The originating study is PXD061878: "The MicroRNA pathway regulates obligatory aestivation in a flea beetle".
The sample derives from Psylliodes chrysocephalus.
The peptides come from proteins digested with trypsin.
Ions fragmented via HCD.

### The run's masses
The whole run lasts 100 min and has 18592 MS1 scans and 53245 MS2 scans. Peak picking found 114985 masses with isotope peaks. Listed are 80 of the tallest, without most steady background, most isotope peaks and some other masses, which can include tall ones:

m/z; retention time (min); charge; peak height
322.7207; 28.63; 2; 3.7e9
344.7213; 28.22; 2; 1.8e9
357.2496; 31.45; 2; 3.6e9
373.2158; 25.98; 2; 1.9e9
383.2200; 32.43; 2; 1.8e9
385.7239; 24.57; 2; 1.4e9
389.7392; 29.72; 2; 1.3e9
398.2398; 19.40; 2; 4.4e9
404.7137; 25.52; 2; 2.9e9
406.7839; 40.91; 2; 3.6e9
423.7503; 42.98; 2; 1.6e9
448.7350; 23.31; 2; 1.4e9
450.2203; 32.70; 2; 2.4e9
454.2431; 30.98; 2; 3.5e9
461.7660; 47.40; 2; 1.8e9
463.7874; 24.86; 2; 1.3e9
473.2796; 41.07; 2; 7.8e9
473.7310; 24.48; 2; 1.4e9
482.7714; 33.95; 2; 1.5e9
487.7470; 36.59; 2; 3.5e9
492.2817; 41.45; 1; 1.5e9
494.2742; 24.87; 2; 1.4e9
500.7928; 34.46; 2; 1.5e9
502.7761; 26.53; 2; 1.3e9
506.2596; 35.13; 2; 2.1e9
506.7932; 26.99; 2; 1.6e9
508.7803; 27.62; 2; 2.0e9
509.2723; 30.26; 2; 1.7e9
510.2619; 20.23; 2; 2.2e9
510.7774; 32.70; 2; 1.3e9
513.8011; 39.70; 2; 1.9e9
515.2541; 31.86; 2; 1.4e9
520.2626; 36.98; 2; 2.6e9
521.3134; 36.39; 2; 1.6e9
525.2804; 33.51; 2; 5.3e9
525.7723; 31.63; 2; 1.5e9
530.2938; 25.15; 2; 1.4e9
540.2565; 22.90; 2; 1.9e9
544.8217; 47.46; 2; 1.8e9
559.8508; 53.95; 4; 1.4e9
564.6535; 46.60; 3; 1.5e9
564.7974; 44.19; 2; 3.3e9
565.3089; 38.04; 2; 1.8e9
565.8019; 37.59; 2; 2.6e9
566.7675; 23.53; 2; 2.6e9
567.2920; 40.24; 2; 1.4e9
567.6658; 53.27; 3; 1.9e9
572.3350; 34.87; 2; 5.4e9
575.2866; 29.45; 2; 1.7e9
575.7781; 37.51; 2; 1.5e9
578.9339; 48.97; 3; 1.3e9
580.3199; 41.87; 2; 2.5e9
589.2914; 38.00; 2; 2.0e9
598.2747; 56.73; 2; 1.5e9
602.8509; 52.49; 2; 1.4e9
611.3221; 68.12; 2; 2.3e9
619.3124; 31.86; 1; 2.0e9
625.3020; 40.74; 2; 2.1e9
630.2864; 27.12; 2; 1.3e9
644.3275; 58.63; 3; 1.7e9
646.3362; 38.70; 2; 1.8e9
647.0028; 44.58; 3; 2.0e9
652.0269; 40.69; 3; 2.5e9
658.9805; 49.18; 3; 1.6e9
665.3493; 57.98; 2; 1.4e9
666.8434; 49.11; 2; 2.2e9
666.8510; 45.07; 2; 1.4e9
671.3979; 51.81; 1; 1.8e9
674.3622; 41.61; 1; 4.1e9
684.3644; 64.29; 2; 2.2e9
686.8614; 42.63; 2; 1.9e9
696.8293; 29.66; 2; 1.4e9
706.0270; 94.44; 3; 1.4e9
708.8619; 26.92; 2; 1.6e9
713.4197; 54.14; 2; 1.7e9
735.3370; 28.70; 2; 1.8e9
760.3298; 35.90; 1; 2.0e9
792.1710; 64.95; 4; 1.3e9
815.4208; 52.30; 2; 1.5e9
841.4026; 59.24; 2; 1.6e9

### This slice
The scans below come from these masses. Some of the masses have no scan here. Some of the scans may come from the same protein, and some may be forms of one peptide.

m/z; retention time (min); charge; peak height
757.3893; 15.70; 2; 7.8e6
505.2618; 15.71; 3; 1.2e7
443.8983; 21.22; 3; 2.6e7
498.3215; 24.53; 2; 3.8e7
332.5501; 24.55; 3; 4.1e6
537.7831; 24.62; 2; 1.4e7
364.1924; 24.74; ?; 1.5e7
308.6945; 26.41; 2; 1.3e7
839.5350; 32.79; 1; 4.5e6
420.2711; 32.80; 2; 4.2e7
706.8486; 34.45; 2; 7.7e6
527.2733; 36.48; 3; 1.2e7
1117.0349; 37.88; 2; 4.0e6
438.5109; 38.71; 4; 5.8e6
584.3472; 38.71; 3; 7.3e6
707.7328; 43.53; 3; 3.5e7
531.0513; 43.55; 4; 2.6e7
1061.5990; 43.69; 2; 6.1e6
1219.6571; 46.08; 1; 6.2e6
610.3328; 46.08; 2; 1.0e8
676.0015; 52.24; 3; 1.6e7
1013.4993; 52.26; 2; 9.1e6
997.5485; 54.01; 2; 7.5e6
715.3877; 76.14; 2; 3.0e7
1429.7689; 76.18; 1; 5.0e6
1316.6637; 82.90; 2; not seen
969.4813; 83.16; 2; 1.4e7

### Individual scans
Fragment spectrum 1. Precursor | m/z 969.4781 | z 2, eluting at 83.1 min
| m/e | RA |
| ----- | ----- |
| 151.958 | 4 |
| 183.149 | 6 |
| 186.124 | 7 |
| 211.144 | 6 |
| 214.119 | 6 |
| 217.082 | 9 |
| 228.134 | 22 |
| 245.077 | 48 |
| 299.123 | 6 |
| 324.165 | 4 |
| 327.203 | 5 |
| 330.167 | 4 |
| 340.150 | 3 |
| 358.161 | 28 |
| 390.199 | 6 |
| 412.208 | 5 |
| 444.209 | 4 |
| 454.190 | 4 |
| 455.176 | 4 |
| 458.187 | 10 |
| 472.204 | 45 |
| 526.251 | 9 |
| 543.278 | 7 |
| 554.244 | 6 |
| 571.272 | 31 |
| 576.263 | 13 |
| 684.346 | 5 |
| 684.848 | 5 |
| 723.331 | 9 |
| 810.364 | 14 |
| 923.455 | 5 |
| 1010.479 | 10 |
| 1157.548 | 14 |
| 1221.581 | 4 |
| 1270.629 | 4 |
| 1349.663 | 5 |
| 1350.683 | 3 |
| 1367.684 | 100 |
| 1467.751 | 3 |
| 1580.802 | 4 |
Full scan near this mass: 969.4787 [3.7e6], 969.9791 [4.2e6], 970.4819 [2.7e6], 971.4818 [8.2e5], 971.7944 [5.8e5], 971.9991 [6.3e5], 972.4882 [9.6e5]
Ion assignments: 1367.684 [y_13], 245.077 [b_2], 472.204 [b_4], 571.272 [b_5], 358.161 [b_3], 228.134 [IN internal], 810.364 [y_8], 1157.548 [y_11], 576.263 [y_6], 1010.479 [y_10], 217.082 [a_2], 723.331 [y_7], 543.278 [a_5], 186.124 [NV-CO internal], 390.199 [y_4], 183.149 [PI-CO internal], 554.244 [b_5-NH3], 214.119 [NV internal], 211.144 [PI internal], 684.848 [y_13^2 13C], 684.346 [y_13^2], 923.455 [y_9], 1349.663 [y_13-H2O], 327.203 [INV internal], 1580.802 [y_15], 1270.629 [y_12], 444.209 [a_4], 330.167 [a_3], 454.190 [b_4-H2O], 455.176 [b_4-NH3], 340.150 [b_3-H2O]
Candidate: DEINVPIFSLSFGEGADK (prob. 99%)
Protein: Inter-alpha-trypsin inhibitor heavy chain H4-like (PSYICH_LOCUS13579, A0A9P0D302)

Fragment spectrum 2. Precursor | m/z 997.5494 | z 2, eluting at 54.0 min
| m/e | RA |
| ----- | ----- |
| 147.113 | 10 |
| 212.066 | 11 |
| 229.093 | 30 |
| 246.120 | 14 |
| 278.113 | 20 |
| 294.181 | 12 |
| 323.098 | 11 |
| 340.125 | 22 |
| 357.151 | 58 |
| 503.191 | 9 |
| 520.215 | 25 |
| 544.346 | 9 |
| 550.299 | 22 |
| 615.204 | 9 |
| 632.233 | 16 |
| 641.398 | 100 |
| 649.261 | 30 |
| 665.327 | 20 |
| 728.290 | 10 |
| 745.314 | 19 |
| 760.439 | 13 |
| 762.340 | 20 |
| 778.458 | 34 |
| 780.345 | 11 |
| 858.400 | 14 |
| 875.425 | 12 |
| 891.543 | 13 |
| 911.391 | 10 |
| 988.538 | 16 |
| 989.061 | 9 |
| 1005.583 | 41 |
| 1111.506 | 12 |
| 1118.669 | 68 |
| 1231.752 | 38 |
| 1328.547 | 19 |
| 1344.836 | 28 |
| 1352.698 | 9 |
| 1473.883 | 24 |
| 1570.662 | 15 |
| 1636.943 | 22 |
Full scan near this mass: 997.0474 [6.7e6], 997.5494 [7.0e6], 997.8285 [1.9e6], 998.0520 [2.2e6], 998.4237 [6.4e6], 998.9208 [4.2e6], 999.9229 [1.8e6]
Ion assignments: 641.398 [y_6], 1118.669 [y_10], 357.151 [b_3], 1005.583 [y_9], 1231.752 [y_11], 778.458 [y_7], 229.093 [b_2], 649.261 [b_5], 1344.836 [y_12], 520.215 [b_4], 1473.883 [y_13], 340.125 [b_3-NH3], 1636.943 [y_14], 762.340 [b_6], 745.314 [b_6-NH3], 632.233 [b_5-NH3], 988.538 [p-NH3^2], 858.400 [b_7-NH3], 891.543 [y_8], 875.425 [b_7], 212.066 [b_2-NH3], 147.113 [y_1], 544.346 [y_5], 1352.698 [b_11], 503.191 [b_4-NH3]
Candidate: NNQYELILNIHPGQIVK at M+1 (prob. 99%)
Protein: Inter-alpha-trypsin inhibitor heavy chain H4-like (PSYICH_LOCUS13579, A0A9P0D302)

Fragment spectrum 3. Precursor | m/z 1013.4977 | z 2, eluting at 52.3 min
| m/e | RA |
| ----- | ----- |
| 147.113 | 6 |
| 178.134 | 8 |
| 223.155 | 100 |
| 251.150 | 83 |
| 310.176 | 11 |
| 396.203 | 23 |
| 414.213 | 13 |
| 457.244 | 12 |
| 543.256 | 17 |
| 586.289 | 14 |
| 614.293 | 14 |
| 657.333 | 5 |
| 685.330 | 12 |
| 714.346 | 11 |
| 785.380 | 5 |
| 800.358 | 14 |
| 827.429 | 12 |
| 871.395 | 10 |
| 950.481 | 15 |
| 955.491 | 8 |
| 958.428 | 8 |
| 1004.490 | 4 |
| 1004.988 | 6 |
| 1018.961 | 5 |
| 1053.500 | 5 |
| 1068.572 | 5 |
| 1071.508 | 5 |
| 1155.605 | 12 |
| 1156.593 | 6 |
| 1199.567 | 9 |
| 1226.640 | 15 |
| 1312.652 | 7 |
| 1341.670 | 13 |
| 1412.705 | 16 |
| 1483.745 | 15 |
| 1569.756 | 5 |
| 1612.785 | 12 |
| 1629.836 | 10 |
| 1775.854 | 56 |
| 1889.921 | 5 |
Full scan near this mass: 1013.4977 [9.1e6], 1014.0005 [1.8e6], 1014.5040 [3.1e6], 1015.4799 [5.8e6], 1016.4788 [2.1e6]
Ion assignments: 223.155 [a_2], 251.150 [b_2], 1775.854 [y_15], 396.203 [b_3-H2O], 543.256 [b_4], 1412.705 [y_12], 1483.745 [y_13], 1226.640 [y_10], 800.358 [b_7], 586.289 [y_4], 614.293 [b_5], 1341.670 [y_11], 414.213 [b_3], 1612.785 [y_14], 827.429 [y_6], 1155.605 [y_9], 457.244 [y_3], 685.330 [b_6], 714.346 [y_5], 310.176 [y_2], 871.395 [b_8], 1199.567 [b_11], 955.491 [y_7], 958.428 [b_9], 1312.652 [b_12], 1004.988 [p-NH3^2], 147.113 [y_1], 1053.500 [b_10-H2O], 785.380 [b_14^2], 1068.572 [y_8], 1071.508 [b_10], 1569.756 [b_14], 657.333 [a_6], 1004.490 [p-H2O^2]
Candidate: HIYEAADASLQLQEFYK (prob. 99%)
Protein: Inter-alpha-trypsin inhibitor heavy chain H4-like (PSYICH_LOCUS13579, A0A9P0D302)

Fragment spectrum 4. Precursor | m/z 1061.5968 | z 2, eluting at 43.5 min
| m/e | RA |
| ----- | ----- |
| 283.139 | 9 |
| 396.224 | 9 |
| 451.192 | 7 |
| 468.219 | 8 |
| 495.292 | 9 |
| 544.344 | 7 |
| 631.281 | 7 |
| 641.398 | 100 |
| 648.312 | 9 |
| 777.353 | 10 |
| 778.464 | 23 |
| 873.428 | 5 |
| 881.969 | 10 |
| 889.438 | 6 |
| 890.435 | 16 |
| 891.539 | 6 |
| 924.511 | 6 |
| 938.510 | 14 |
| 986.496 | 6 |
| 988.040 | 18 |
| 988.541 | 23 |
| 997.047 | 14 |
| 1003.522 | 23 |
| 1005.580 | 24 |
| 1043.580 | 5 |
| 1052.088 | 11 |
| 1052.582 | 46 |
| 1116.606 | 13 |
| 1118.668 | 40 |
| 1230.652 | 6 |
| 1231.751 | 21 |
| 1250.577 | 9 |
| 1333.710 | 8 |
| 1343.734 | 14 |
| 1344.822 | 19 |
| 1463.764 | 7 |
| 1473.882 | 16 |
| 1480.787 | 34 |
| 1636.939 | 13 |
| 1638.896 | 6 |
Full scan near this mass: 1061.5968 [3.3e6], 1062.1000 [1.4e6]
Ion assignments: 641.398 [y_6], 1052.582 [p-NH3^2], 1118.668 [y_10], 1480.787 [b_12], 1005.580 [y_9], 988.541 [b_17^2 13C], 778.464 [y_7], 1003.522 [b_8], 1231.751 [y_11], 1344.822 [y_12], 988.040 [b_17^2], 1473.882 [y_13], 890.435 [b_7], 1343.734 [b_11], 938.510 [b_16^2], 997.047 [y_17^2], 1116.606 [b_9], 1636.939 [y_14], 1052.088 [p-H2O^2], 777.353 [b_6], 881.969 [b_15^2], 648.312 [b_5], 396.224 [PGQI internal], 495.292 [PGQIV internal], 283.139 [PGQ internal], 468.219 [b_4-NH3], 631.281 [b_5-NH3], 1463.764 [b_12-NH3], 544.344 [y_5], 1230.652 [b_10], 986.496 [b_8-NH3], 891.539 [y_8]
Candidate: KNNQYELILNIHPGQIVK at M+1 (prob. 99%)
Protein: Inter-alpha-trypsin inhibitor heavy chain H4-like (PSYICH_LOCUS13579, A0A9P0D302)

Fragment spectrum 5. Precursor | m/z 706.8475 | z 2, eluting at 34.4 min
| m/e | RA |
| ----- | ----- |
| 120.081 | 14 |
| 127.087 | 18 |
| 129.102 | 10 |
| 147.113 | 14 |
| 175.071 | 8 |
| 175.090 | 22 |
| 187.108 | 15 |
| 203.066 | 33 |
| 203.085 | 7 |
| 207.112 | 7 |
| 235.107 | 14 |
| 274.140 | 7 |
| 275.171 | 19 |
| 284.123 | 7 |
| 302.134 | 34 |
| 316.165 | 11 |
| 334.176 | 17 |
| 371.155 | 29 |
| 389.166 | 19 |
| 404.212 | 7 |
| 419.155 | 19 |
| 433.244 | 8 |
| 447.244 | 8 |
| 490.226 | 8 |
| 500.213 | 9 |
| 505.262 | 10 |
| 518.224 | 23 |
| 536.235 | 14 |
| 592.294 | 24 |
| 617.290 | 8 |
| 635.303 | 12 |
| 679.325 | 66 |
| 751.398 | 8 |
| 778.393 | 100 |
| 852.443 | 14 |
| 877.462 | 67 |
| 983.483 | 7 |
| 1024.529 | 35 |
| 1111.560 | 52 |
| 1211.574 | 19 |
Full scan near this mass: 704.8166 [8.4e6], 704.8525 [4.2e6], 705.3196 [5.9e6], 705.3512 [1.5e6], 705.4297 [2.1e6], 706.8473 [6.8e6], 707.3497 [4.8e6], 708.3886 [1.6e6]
Ion assignments: 778.393 [y_8], 877.462 [y_9], 679.325 [y_7], 1111.560 [y_11], 1024.529 [y_10], 302.134 [b_3], 203.066 [b_2], 371.155 [b_4-H2O], 592.294 [y_6], 518.224 [b_5-H2O], 389.166 [b_4], 275.171 [y_3], 334.176 [VSF internal], 187.108 [VS internal], 120.081 [Imm-F], 147.113 [y_1], 536.235 [b_5], 235.107 [SF internal], 635.303 [b_6], 316.165 [VSF-H2O internal], 129.102 [y_1-H2O], 505.262 [y_5], 617.290 [b_6-H2O], 175.071 [a_2], 433.244 [VSFV internal], 274.140 [a_3], 207.112 [SF-CO internal], 284.123 [b_3-H2O], 404.212 [y_4]
Candidate: SDVSFVVSSTEGAK (prob. 99%)
Protein: Inter-alpha-trypsin inhibitor heavy chain H4-like (PSYICH_LOCUS13579, A0A9P0D302)

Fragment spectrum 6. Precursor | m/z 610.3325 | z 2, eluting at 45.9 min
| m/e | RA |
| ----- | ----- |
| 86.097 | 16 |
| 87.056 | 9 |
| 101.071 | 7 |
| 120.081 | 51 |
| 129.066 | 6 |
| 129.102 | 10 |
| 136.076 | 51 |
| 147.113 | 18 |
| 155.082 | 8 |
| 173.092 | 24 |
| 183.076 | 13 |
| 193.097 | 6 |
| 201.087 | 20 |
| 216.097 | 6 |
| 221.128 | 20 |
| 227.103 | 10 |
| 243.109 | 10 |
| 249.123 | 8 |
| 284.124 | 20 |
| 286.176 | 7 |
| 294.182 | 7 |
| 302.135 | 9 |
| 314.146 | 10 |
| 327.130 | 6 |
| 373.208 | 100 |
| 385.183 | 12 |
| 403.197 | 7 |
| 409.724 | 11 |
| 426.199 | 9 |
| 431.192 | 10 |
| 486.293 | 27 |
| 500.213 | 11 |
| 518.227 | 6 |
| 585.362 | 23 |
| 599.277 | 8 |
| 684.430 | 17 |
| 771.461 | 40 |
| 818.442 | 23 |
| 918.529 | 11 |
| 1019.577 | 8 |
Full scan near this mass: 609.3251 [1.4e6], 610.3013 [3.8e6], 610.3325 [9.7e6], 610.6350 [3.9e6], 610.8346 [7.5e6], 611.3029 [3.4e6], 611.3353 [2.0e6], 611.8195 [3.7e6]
Ion assignments: 373.208 [y_3], 120.081 [Imm-F], 771.461 [y_7], 486.293 [y_4], 173.092 [a_2], 585.362 [y_5], 221.128 [TF-CO internal], 284.124 [b_3-H2O], 201.087 [b_2], 147.113 [y_1], 684.430 [y_6], 86.097 [Imm-L/I], 183.076 [b_2-H2O], 918.529 [y_8], 227.103 [PE internal], 431.192 [b_4-H2O], 129.102 [y_1-H2O], 302.135 [b_3], 249.123 [TF internal], 1019.577 [y_9], 286.176 [SVV internal], 518.227 [b_5-H2O]
Candidate: EATFSVVLPEK (prob. 99%)
Protein: Inter-alpha-trypsin inhibitor heavy chain H4-like (PSYICH_LOCUS13579, A0A9P0D302)

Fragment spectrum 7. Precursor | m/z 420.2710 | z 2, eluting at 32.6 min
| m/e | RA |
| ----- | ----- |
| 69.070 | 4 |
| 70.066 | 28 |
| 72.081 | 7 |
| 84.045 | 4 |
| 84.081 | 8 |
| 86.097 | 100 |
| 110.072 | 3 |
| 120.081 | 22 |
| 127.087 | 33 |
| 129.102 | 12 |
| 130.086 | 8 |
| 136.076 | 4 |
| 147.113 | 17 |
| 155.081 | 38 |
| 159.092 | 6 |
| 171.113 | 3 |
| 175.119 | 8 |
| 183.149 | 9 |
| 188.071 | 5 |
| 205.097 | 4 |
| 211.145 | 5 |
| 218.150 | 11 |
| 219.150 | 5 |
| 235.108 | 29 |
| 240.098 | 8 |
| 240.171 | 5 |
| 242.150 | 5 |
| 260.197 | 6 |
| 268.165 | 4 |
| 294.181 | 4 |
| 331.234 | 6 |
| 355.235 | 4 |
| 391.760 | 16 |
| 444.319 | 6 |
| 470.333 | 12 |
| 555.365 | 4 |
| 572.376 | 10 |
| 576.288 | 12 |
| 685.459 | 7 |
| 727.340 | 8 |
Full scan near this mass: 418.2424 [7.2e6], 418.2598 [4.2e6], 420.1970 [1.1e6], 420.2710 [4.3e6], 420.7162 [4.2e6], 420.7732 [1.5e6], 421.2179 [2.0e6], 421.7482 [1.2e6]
Ion assignments: 86.097 [Imm-L/I], 155.081 [b_2], 127.087 [a_2], 70.066 [Imm-P], 147.113 [y_1], 391.760 [y_7^2], 129.102 [y_1-H2O], 218.150 [y_2], 572.376 [y_5], 183.149 [PI-CO internal], 130.086 [y_1-NH3], 84.081 [Imm-K-NH3], 685.459 [y_6], 444.319 [y_4], 331.234 [y_3], 242.150 [IQ internal], 211.145 [PI internal], 240.171 [a_3], 355.235 [IQL internal], 84.045 [Imm-Q-NH3], 268.165 [b_3]
Candidate: GPIQLLAK (prob. 99%)
Protein: Inter-alpha-trypsin inhibitor heavy chain H4-like (PSYICH_LOCUS13579, A0A9P0D302)

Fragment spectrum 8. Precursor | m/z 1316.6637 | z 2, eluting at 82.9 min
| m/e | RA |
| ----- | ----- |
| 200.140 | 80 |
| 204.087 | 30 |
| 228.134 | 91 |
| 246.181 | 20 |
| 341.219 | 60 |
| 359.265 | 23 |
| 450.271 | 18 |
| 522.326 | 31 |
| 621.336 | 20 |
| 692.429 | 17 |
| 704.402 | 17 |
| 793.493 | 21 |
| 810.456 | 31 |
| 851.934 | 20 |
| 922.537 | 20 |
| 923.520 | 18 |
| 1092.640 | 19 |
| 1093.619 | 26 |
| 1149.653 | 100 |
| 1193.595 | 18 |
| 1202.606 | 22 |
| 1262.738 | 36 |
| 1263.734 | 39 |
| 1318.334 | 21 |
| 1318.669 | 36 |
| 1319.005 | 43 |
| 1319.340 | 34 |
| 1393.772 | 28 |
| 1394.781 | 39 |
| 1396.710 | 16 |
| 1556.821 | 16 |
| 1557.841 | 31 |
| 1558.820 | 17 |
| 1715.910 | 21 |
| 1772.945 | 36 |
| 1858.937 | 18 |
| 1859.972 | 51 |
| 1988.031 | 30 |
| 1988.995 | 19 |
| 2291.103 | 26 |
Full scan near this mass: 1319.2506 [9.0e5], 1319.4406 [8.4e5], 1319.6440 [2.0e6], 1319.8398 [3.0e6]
Ion assignments: 1149.653 [y_11], 228.134 [b_2], 200.140 [a_2], 341.219 [b_3], 1263.734 [y_12 13C], 1394.781 [y_13 13C], 1262.738 [y_12], 522.326 [y_4], 1393.772 [y_13], 359.265 [y_3], 793.493 [y_7], 246.181 [y_2], 922.537 [y_8], 1092.640 [y_10], 1193.595 [y_24-NH3^2], 1858.937 [y_18], 692.429 [y_6], 1556.821 [y_14]
Candidate: NLIN(+0.98)GMGASGGTYMIGGLETGLYLVK at M+2 (prob. 90%)
Protein: Inter-alpha-trypsin inhibitor heavy chain H4-like (PSYICH_LOCUS13579, A0A9P0D302)

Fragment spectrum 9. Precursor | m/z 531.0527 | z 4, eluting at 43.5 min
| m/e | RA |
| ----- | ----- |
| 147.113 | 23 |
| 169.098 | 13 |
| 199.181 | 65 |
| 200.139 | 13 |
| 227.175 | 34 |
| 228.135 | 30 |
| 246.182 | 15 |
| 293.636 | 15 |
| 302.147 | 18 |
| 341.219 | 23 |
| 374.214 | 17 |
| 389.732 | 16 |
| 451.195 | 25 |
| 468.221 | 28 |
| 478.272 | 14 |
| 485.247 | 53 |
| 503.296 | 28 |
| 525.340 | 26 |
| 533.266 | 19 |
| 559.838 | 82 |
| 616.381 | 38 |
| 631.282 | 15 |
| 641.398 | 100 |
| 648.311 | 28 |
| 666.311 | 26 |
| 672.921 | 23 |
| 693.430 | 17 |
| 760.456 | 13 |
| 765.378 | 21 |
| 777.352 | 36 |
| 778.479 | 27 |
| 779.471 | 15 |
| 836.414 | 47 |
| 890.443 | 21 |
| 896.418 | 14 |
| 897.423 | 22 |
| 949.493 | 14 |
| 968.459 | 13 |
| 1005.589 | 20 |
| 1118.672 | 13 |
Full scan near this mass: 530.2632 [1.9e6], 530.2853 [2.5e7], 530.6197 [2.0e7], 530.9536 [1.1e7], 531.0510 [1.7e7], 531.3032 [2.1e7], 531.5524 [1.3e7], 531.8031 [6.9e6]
Ion assignments: 641.398 [y_6], 559.838 [y_10^2], 199.181 [LI-CO internal], 485.247 [b_4], 616.381 [y_11^2], 777.352 [b_6], 227.175 [LI internal], 228.135 [LN internal], 648.311 [b_5], 468.221 [b_4-NH3], 503.296 [y_9^2], 341.219 [ILN internal], 672.921 [y_12^2], 147.113 [y_1], 890.443 [b_7], 1005.589 [y_9], 389.732 [y_7^2], 631.282 [b_5-NH3], 246.182 [y_2], 200.139 [LN-CO internal], 1118.672 [y_10]
Candidate: KNNQYELILNIHPGQIVK (prob. 99%)
Protein: Inter-alpha-trypsin inhibitor heavy chain H4-like (PSYICH_LOCUS13579, A0A9P0D302)
Probably co-isolated: SKVPLPAMVDEFQK [z=3] - 525.340 [b_5], 666.311 [y_5], 693.430 [b_7], 765.378 [y_6], 896.418 [y_7]

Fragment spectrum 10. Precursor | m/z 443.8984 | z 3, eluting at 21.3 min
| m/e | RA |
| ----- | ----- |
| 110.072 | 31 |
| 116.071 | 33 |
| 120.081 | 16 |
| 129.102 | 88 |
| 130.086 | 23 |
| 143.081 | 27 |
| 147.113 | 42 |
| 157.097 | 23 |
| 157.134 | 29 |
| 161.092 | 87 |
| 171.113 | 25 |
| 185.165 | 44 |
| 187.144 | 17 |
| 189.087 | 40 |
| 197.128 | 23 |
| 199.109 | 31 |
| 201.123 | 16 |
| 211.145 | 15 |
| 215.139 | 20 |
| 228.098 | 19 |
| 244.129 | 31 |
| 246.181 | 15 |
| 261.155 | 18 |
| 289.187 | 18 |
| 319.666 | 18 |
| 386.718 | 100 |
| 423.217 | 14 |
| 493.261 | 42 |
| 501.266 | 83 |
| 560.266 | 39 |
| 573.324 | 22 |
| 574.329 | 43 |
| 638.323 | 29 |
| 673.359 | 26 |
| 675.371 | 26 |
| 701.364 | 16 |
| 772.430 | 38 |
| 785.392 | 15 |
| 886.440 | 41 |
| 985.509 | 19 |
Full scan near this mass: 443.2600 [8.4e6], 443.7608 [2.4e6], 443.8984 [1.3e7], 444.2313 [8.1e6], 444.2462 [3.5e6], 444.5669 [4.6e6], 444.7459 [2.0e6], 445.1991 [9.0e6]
Ion assignments: 129.102 [y_1-H2O], 161.092 [a_2], 501.266 [y_5], 147.113 [y_1], 493.261 [y_9^2], 886.440 [y_8], 189.087 [b_2], 244.129 [SGV internal], 110.072 [Imm-H], 638.323 [y_6], 143.081 [AA internal], 130.086 [y_1-NH3], 157.097 [GV internal], 228.098 [b_3-H2O], 985.509 [y_9], 289.187 [y_3], 319.666 [y_6^2], 201.123 [y_2-NH3], 120.081 [Imm-F], 785.392 [y_7]
Candidate: TSGVVTFHPDAAK (prob. 99%)
Protein: Inter-alpha-trypsin inhibitor heavy chain H4-like (PSYICH_LOCUS13579, A0A9P0D302)

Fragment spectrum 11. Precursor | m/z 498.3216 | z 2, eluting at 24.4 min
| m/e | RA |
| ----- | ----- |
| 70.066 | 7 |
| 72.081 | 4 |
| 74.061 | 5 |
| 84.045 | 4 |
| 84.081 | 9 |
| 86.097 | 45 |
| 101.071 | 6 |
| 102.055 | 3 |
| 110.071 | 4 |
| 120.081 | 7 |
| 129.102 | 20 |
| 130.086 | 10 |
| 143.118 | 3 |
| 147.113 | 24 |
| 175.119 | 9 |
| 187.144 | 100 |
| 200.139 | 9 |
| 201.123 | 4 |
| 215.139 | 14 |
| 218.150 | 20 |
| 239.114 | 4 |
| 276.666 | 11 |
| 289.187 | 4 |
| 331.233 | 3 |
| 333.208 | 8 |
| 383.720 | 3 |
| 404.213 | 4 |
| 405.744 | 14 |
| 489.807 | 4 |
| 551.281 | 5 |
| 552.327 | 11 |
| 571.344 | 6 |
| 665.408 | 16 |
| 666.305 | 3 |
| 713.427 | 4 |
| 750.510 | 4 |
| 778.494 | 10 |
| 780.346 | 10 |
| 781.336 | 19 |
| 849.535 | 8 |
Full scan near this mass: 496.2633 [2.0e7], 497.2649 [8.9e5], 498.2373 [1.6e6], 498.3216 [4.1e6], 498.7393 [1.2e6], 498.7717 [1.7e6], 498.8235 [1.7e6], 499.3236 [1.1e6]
Against scan 7, the neutral mass is about 156.10 Da heavier. Shared peaks include scan 7's y_1, y_2 and y_3.
Ion assignments: 86.097 [Imm-L/I], 147.113 [y_1], 218.150 [y_2], 129.102 [y_1-H2O], 665.408 [b_6], 552.327 [b_5], 276.666 [b_5^2], 130.086 [y_1-NH3], 778.494 [b_7], 84.081 [Imm-K-NH3], 200.139 [y_2-H2O], 333.208 [b_6^2], 849.535 [b_8], 70.066 [Imm-P], 101.071 [Imm-Q], 489.807 [p-NH3^2], 84.045 [Imm-Q-NH3], 201.123 [y_2-NH3], 331.233 [y_3]
Candidate: RGPIQLLAK (prob. 99%)
Protein: Inter-alpha-trypsin inhibitor heavy chain H4-like (PSYICH_LOCUS13579, A0A9P0D302)

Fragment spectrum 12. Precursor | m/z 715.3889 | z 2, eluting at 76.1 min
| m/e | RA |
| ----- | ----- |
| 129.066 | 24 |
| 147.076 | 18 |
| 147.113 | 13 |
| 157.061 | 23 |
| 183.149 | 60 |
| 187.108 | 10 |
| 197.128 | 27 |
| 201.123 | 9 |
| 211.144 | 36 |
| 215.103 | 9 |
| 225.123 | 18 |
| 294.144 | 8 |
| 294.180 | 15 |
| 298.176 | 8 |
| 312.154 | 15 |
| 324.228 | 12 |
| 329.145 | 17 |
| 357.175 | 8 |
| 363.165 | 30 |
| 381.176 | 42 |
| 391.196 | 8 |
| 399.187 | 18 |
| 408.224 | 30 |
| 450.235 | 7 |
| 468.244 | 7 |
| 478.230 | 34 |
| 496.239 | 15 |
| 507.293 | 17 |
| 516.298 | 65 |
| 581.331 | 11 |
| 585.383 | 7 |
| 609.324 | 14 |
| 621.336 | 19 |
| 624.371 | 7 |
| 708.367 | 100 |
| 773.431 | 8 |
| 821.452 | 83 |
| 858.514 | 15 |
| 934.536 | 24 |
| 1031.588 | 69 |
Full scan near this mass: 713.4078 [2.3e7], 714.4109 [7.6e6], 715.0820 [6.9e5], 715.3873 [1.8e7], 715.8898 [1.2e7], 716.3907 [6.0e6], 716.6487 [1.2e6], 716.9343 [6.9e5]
Ion assignments: 708.367 [y_6], 821.452 [y_7], 1031.588 [y_9], 516.298 [y_9^2], 183.149 [PL-CO internal], 381.176 [b_4-H2O], 211.144 [PL internal], 478.230 [b_5-H2O], 408.224 [y_3], 197.128 [a_2], 934.536 [y_8], 621.336 [y_5], 399.187 [b_4], 225.123 [b_2], 507.293 [y_4], 294.180 [y_2], 312.154 [b_3], 496.239 [b_5], 609.324 [b_6], 147.113 [y_1], 324.228 [PLL internal], 581.331 [a_6], 201.123 [IS internal], 294.144 [b_3-H2O], 391.196 [y_3-NH3], 298.176 [SPL internal], 468.244 [a_5], 624.371 [PLLSNV internal]
Candidate: (-17.03)-QISSPLLSNVNFK (prob. 99%)
Protein: Inter-alpha-trypsin inhibitor heavy chain H4-like (PSYICH_LOCUS13579, A0A9P0D302)

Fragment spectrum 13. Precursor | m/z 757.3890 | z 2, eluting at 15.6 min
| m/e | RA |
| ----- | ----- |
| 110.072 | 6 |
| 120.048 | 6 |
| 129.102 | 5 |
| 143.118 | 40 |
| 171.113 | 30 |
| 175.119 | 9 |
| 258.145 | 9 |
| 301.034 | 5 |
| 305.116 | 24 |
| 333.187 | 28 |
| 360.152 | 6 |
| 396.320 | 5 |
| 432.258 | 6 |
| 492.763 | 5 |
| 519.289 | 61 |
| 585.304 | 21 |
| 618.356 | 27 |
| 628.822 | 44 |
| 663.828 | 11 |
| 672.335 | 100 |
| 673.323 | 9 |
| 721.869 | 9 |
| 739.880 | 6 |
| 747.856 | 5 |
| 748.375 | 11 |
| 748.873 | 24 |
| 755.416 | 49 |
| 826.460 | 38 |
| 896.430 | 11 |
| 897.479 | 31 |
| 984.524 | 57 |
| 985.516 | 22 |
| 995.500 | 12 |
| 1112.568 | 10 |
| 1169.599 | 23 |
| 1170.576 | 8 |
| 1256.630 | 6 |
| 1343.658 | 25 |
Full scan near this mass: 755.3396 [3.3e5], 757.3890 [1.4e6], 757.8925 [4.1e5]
Ion assignments: 672.335 [y_14^2], 519.289 [y_5], 984.524 [y_10], 755.416 [y_7], 628.822 [y_13^2], 143.118 [a_2], 826.460 [y_8], 897.479 [y_9], 171.113 [b_2], 333.187 [y_3], 618.356 [y_6], 1343.658 [y_14], 748.873 [p-NH3^2], 1169.599 [y_12], 585.304 [y_12^2], 995.500 [b_11], 896.430 [b_10], 748.375 [p-H2O^2], 663.828 [y_14-NH3^2], 1112.568 [y_11], 721.869 [y_15^2], 258.145 [b_3], 175.119 [y_1], 432.258 [y_4], 360.152 [SSGQ internal], 110.072 [Imm-H], 1256.630 [y_13], 492.763 [y_10^2]
Candidate: AVSSGQSAAHVSVSAR (prob. 99%)
Protein: Inter-alpha-trypsin inhibitor heavy chain H4-like (PSYICH_LOCUS13579, A0A9P0D302)

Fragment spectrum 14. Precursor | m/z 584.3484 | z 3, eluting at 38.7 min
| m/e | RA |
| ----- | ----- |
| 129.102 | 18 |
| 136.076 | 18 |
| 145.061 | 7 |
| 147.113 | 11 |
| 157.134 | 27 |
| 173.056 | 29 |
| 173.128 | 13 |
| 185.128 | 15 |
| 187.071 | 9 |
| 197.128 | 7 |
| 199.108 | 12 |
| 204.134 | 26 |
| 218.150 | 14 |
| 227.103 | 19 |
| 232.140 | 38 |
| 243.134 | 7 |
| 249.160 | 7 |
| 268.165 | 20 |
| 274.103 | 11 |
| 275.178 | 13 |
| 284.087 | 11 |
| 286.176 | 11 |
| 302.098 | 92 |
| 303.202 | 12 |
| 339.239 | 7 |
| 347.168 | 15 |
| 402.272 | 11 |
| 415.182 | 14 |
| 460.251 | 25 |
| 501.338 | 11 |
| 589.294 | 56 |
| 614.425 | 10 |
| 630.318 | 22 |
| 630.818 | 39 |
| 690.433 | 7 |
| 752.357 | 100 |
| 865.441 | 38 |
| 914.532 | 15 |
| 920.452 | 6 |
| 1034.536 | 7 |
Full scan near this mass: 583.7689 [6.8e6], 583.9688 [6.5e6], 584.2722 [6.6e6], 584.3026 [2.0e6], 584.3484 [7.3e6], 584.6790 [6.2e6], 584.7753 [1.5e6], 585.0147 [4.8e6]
Ion assignments: 204.134 [y_2], 129.102 [y_1-H2O], 914.532 [y_10], 303.202 [y_3], 402.272 [y_4], 286.176 [y_3-NH3], 501.338 [y_5], 147.113 [y_1], 614.425 [y_6], 690.433 [b_6]
Candidate: TKHPILFGGGELVVVGK (prob. 90%)
Protein: Inter-alpha-trypsin inhibitor heavy chain H4-like (PSYICH_LOCUS13579, A0A9P0D302)
Probably co-isolated: DGELYELDGR [z=2] - 173.056 [b_2], 232.140 [y_2], 302.098 [b_3], 347.168 [y_3], 415.182 [b_4], 460.251 [y_4], 589.294 [y_5], 752.357 [y_6], 865.441 [y_7]

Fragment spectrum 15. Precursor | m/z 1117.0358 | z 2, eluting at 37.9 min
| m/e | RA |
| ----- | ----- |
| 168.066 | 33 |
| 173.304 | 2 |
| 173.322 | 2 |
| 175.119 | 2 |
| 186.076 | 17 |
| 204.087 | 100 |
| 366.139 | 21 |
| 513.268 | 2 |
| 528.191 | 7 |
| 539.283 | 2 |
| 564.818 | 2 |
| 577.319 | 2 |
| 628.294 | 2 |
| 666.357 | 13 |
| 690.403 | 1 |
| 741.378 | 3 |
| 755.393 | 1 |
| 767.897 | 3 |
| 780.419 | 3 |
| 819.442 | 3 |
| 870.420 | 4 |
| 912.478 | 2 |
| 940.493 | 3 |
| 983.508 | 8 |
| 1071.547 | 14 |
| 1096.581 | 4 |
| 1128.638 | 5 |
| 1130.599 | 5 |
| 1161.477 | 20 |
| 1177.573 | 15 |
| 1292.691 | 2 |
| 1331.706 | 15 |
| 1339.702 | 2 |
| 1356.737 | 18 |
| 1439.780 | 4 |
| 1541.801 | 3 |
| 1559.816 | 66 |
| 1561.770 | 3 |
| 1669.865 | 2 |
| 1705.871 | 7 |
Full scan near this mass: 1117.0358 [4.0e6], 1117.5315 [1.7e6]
Ion assignments: 204.087 [HexNAc oxonium], 1559.816 [Y1], 168.066 [HexNAc-2H2O oxonium], 366.139 [HexHexNAc oxonium], 1356.737 [Y0], 186.076 [HexNAc-H2O oxonium], 983.508 [b_9], 1705.871 [Y1+Fuc], 528.191 [Hex2HexNAc oxonium], 1128.638 [y_10], 870.420 [b_8], 1096.581 [b_10], 780.419 [Y1^2], 741.378 [b_7], 628.294 [b_6], 564.818 [y_10^2], 513.268 [PSSQI internal]
Candidate: IDPSSQIEIIN(+876.32)K (prob. 90%)
Protein: Inter-alpha-trypsin inhibitor heavy chain H4-like (PSYICH_LOCUS13579, A0A9P0D302)

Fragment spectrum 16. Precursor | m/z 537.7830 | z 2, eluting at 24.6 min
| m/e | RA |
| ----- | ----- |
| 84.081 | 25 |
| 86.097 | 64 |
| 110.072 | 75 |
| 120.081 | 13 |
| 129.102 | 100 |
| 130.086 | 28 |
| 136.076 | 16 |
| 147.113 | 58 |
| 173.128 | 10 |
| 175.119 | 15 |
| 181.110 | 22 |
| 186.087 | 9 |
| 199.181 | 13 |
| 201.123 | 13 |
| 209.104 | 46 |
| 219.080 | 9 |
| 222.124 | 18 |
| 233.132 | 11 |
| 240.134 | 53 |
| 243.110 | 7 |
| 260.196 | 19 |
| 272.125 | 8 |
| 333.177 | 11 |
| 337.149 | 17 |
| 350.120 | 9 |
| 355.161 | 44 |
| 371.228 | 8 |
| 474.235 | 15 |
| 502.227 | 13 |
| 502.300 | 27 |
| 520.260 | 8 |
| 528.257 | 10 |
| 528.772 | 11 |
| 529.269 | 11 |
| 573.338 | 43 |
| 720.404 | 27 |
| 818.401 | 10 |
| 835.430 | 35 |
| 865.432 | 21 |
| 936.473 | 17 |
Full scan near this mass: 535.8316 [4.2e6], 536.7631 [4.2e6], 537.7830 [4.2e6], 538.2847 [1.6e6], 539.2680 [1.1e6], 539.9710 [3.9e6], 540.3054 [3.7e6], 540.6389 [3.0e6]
Ion assignments: 129.102 [y_1-H2O], 86.097 [Imm-L/I], 147.113 [y_1], 240.134 [b_2], 355.161 [b_3], 573.338 [y_5], 835.430 [y_7], 130.086 [y_1-NH3], 720.404 [y_6], 502.300 [y_4], 84.081 [Imm-K-NH3], 260.196 [y_2], 222.124 [b_2-H2O], 337.149 [b_3-H2O], 474.235 [a_4], 502.227 [b_4], 120.081 [Imm-F], 529.269 [p-NH3^2], 528.772 [p-H2O^2], 818.401 [y_7-NH3], 186.087 [AN internal], 371.228 [y_3-NH3], 243.110 [NQ internal]
Candidate: (-17.03)-QKDFANQLK (prob. 99%)
Protein: Inter-alpha-trypsin inhibitor heavy chain H4-like (PSYICH_LOCUS13579, A0A9P0D302)

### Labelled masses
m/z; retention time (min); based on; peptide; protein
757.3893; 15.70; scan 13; AVSSGQSAAHVSVSAR; Inter-alpha-trypsin inhibitor heavy chain H4-like (A0A9P0D302)
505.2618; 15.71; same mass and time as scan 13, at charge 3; AVSSGQSAAHVSVSAR; Inter-alpha-trypsin inhibitor heavy chain H4-like (A0A9P0D302)
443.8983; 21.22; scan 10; TSGVVTFHPDAAK; Inter-alpha-trypsin inhibitor heavy chain H4-like (A0A9P0D302)
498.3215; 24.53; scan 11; RGPIQLLAK; Inter-alpha-trypsin inhibitor heavy chain H4-like (A0A9P0D302)
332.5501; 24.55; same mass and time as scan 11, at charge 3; RGPIQLLAK; Inter-alpha-trypsin inhibitor heavy chain H4-like (A0A9P0D302)
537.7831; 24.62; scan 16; (-17.03)-QKDFANQLK; Inter-alpha-trypsin inhibitor heavy chain H4-like (A0A9P0D302)
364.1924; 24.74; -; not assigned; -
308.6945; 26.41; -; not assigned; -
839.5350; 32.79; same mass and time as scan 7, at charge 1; GPIQLLAK; Inter-alpha-trypsin inhibitor heavy chain H4-like (A0A9P0D302)
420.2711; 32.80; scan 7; GPIQLLAK; Inter-alpha-trypsin inhibitor heavy chain H4-like (A0A9P0D302)
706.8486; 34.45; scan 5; SDVSFVVSSTEGAK; Inter-alpha-trypsin inhibitor heavy chain H4-like (A0A9P0D302)
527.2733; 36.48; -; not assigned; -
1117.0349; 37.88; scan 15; IDPSSQIEIIN(+876.32)K; Inter-alpha-trypsin inhibitor heavy chain H4-like (A0A9P0D302)
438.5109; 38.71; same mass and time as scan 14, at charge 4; TKHPILFGGGELVVVGK; Inter-alpha-trypsin inhibitor heavy chain H4-like (A0A9P0D302)
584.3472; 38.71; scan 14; TKHPILFGGGELVVVGK; Inter-alpha-trypsin inhibitor heavy chain H4-like (A0A9P0D302)
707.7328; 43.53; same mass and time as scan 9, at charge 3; KNNQYELILNIHPGQIVK; Inter-alpha-trypsin inhibitor heavy chain H4-like (A0A9P0D302)
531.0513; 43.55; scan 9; KNNQYELILNIHPGQIVK; Inter-alpha-trypsin inhibitor heavy chain H4-like (A0A9P0D302)
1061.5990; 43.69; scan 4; KNNQYELILNIHPGQIVK at M+1; Inter-alpha-trypsin inhibitor heavy chain H4-like (A0A9P0D302)
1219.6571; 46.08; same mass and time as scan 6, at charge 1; EATFSVVLPEK; Inter-alpha-trypsin inhibitor heavy chain H4-like (A0A9P0D302)
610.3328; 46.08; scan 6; EATFSVVLPEK; Inter-alpha-trypsin inhibitor heavy chain H4-like (A0A9P0D302)
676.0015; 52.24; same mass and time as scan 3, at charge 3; HIYEAADASLQLQEFYK; Inter-alpha-trypsin inhibitor heavy chain H4-like (A0A9P0D302)
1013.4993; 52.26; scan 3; HIYEAADASLQLQEFYK; Inter-alpha-trypsin inhibitor heavy chain H4-like (A0A9P0D302)
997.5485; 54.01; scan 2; NNQYELILNIHPGQIVK at M+1; Inter-alpha-trypsin inhibitor heavy chain H4-like (A0A9P0D302)
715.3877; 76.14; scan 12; (-17.03)-QISSPLLSNVNFK; Inter-alpha-trypsin inhibitor heavy chain H4-like (A0A9P0D302)
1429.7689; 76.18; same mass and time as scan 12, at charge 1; (-17.03)-QISSPLLSNVNFK; Inter-alpha-trypsin inhibitor heavy chain H4-like (A0A9P0D302)
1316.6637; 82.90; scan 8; NLIN(+0.98)GMGASGGTYMIGGLETGLYLVK at M+2; Inter-alpha-trypsin inhibitor heavy chain H4-like (A0A9P0D302)
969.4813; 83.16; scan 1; DEINVPIFSLSFGEGADK; Inter-alpha-trypsin inhibitor heavy chain H4-like (A0A9P0D302)

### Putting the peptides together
- Scans 1, 2, 3, 4, 5, 6, 7, 8, 9, 10, 11, 12, 13, 14, 15 and 16: 15 peptides of Inter-alpha-trypsin inhibitor heavy chain H4-like (PSYICH_LOCUS13579, A0A9P0D302). These scans cover residues 19-32, 78-88, 120-135, 165-182, 217-250, 389-414, 459-476, 492-521, 532-548 and 570-578 of its 847 residues.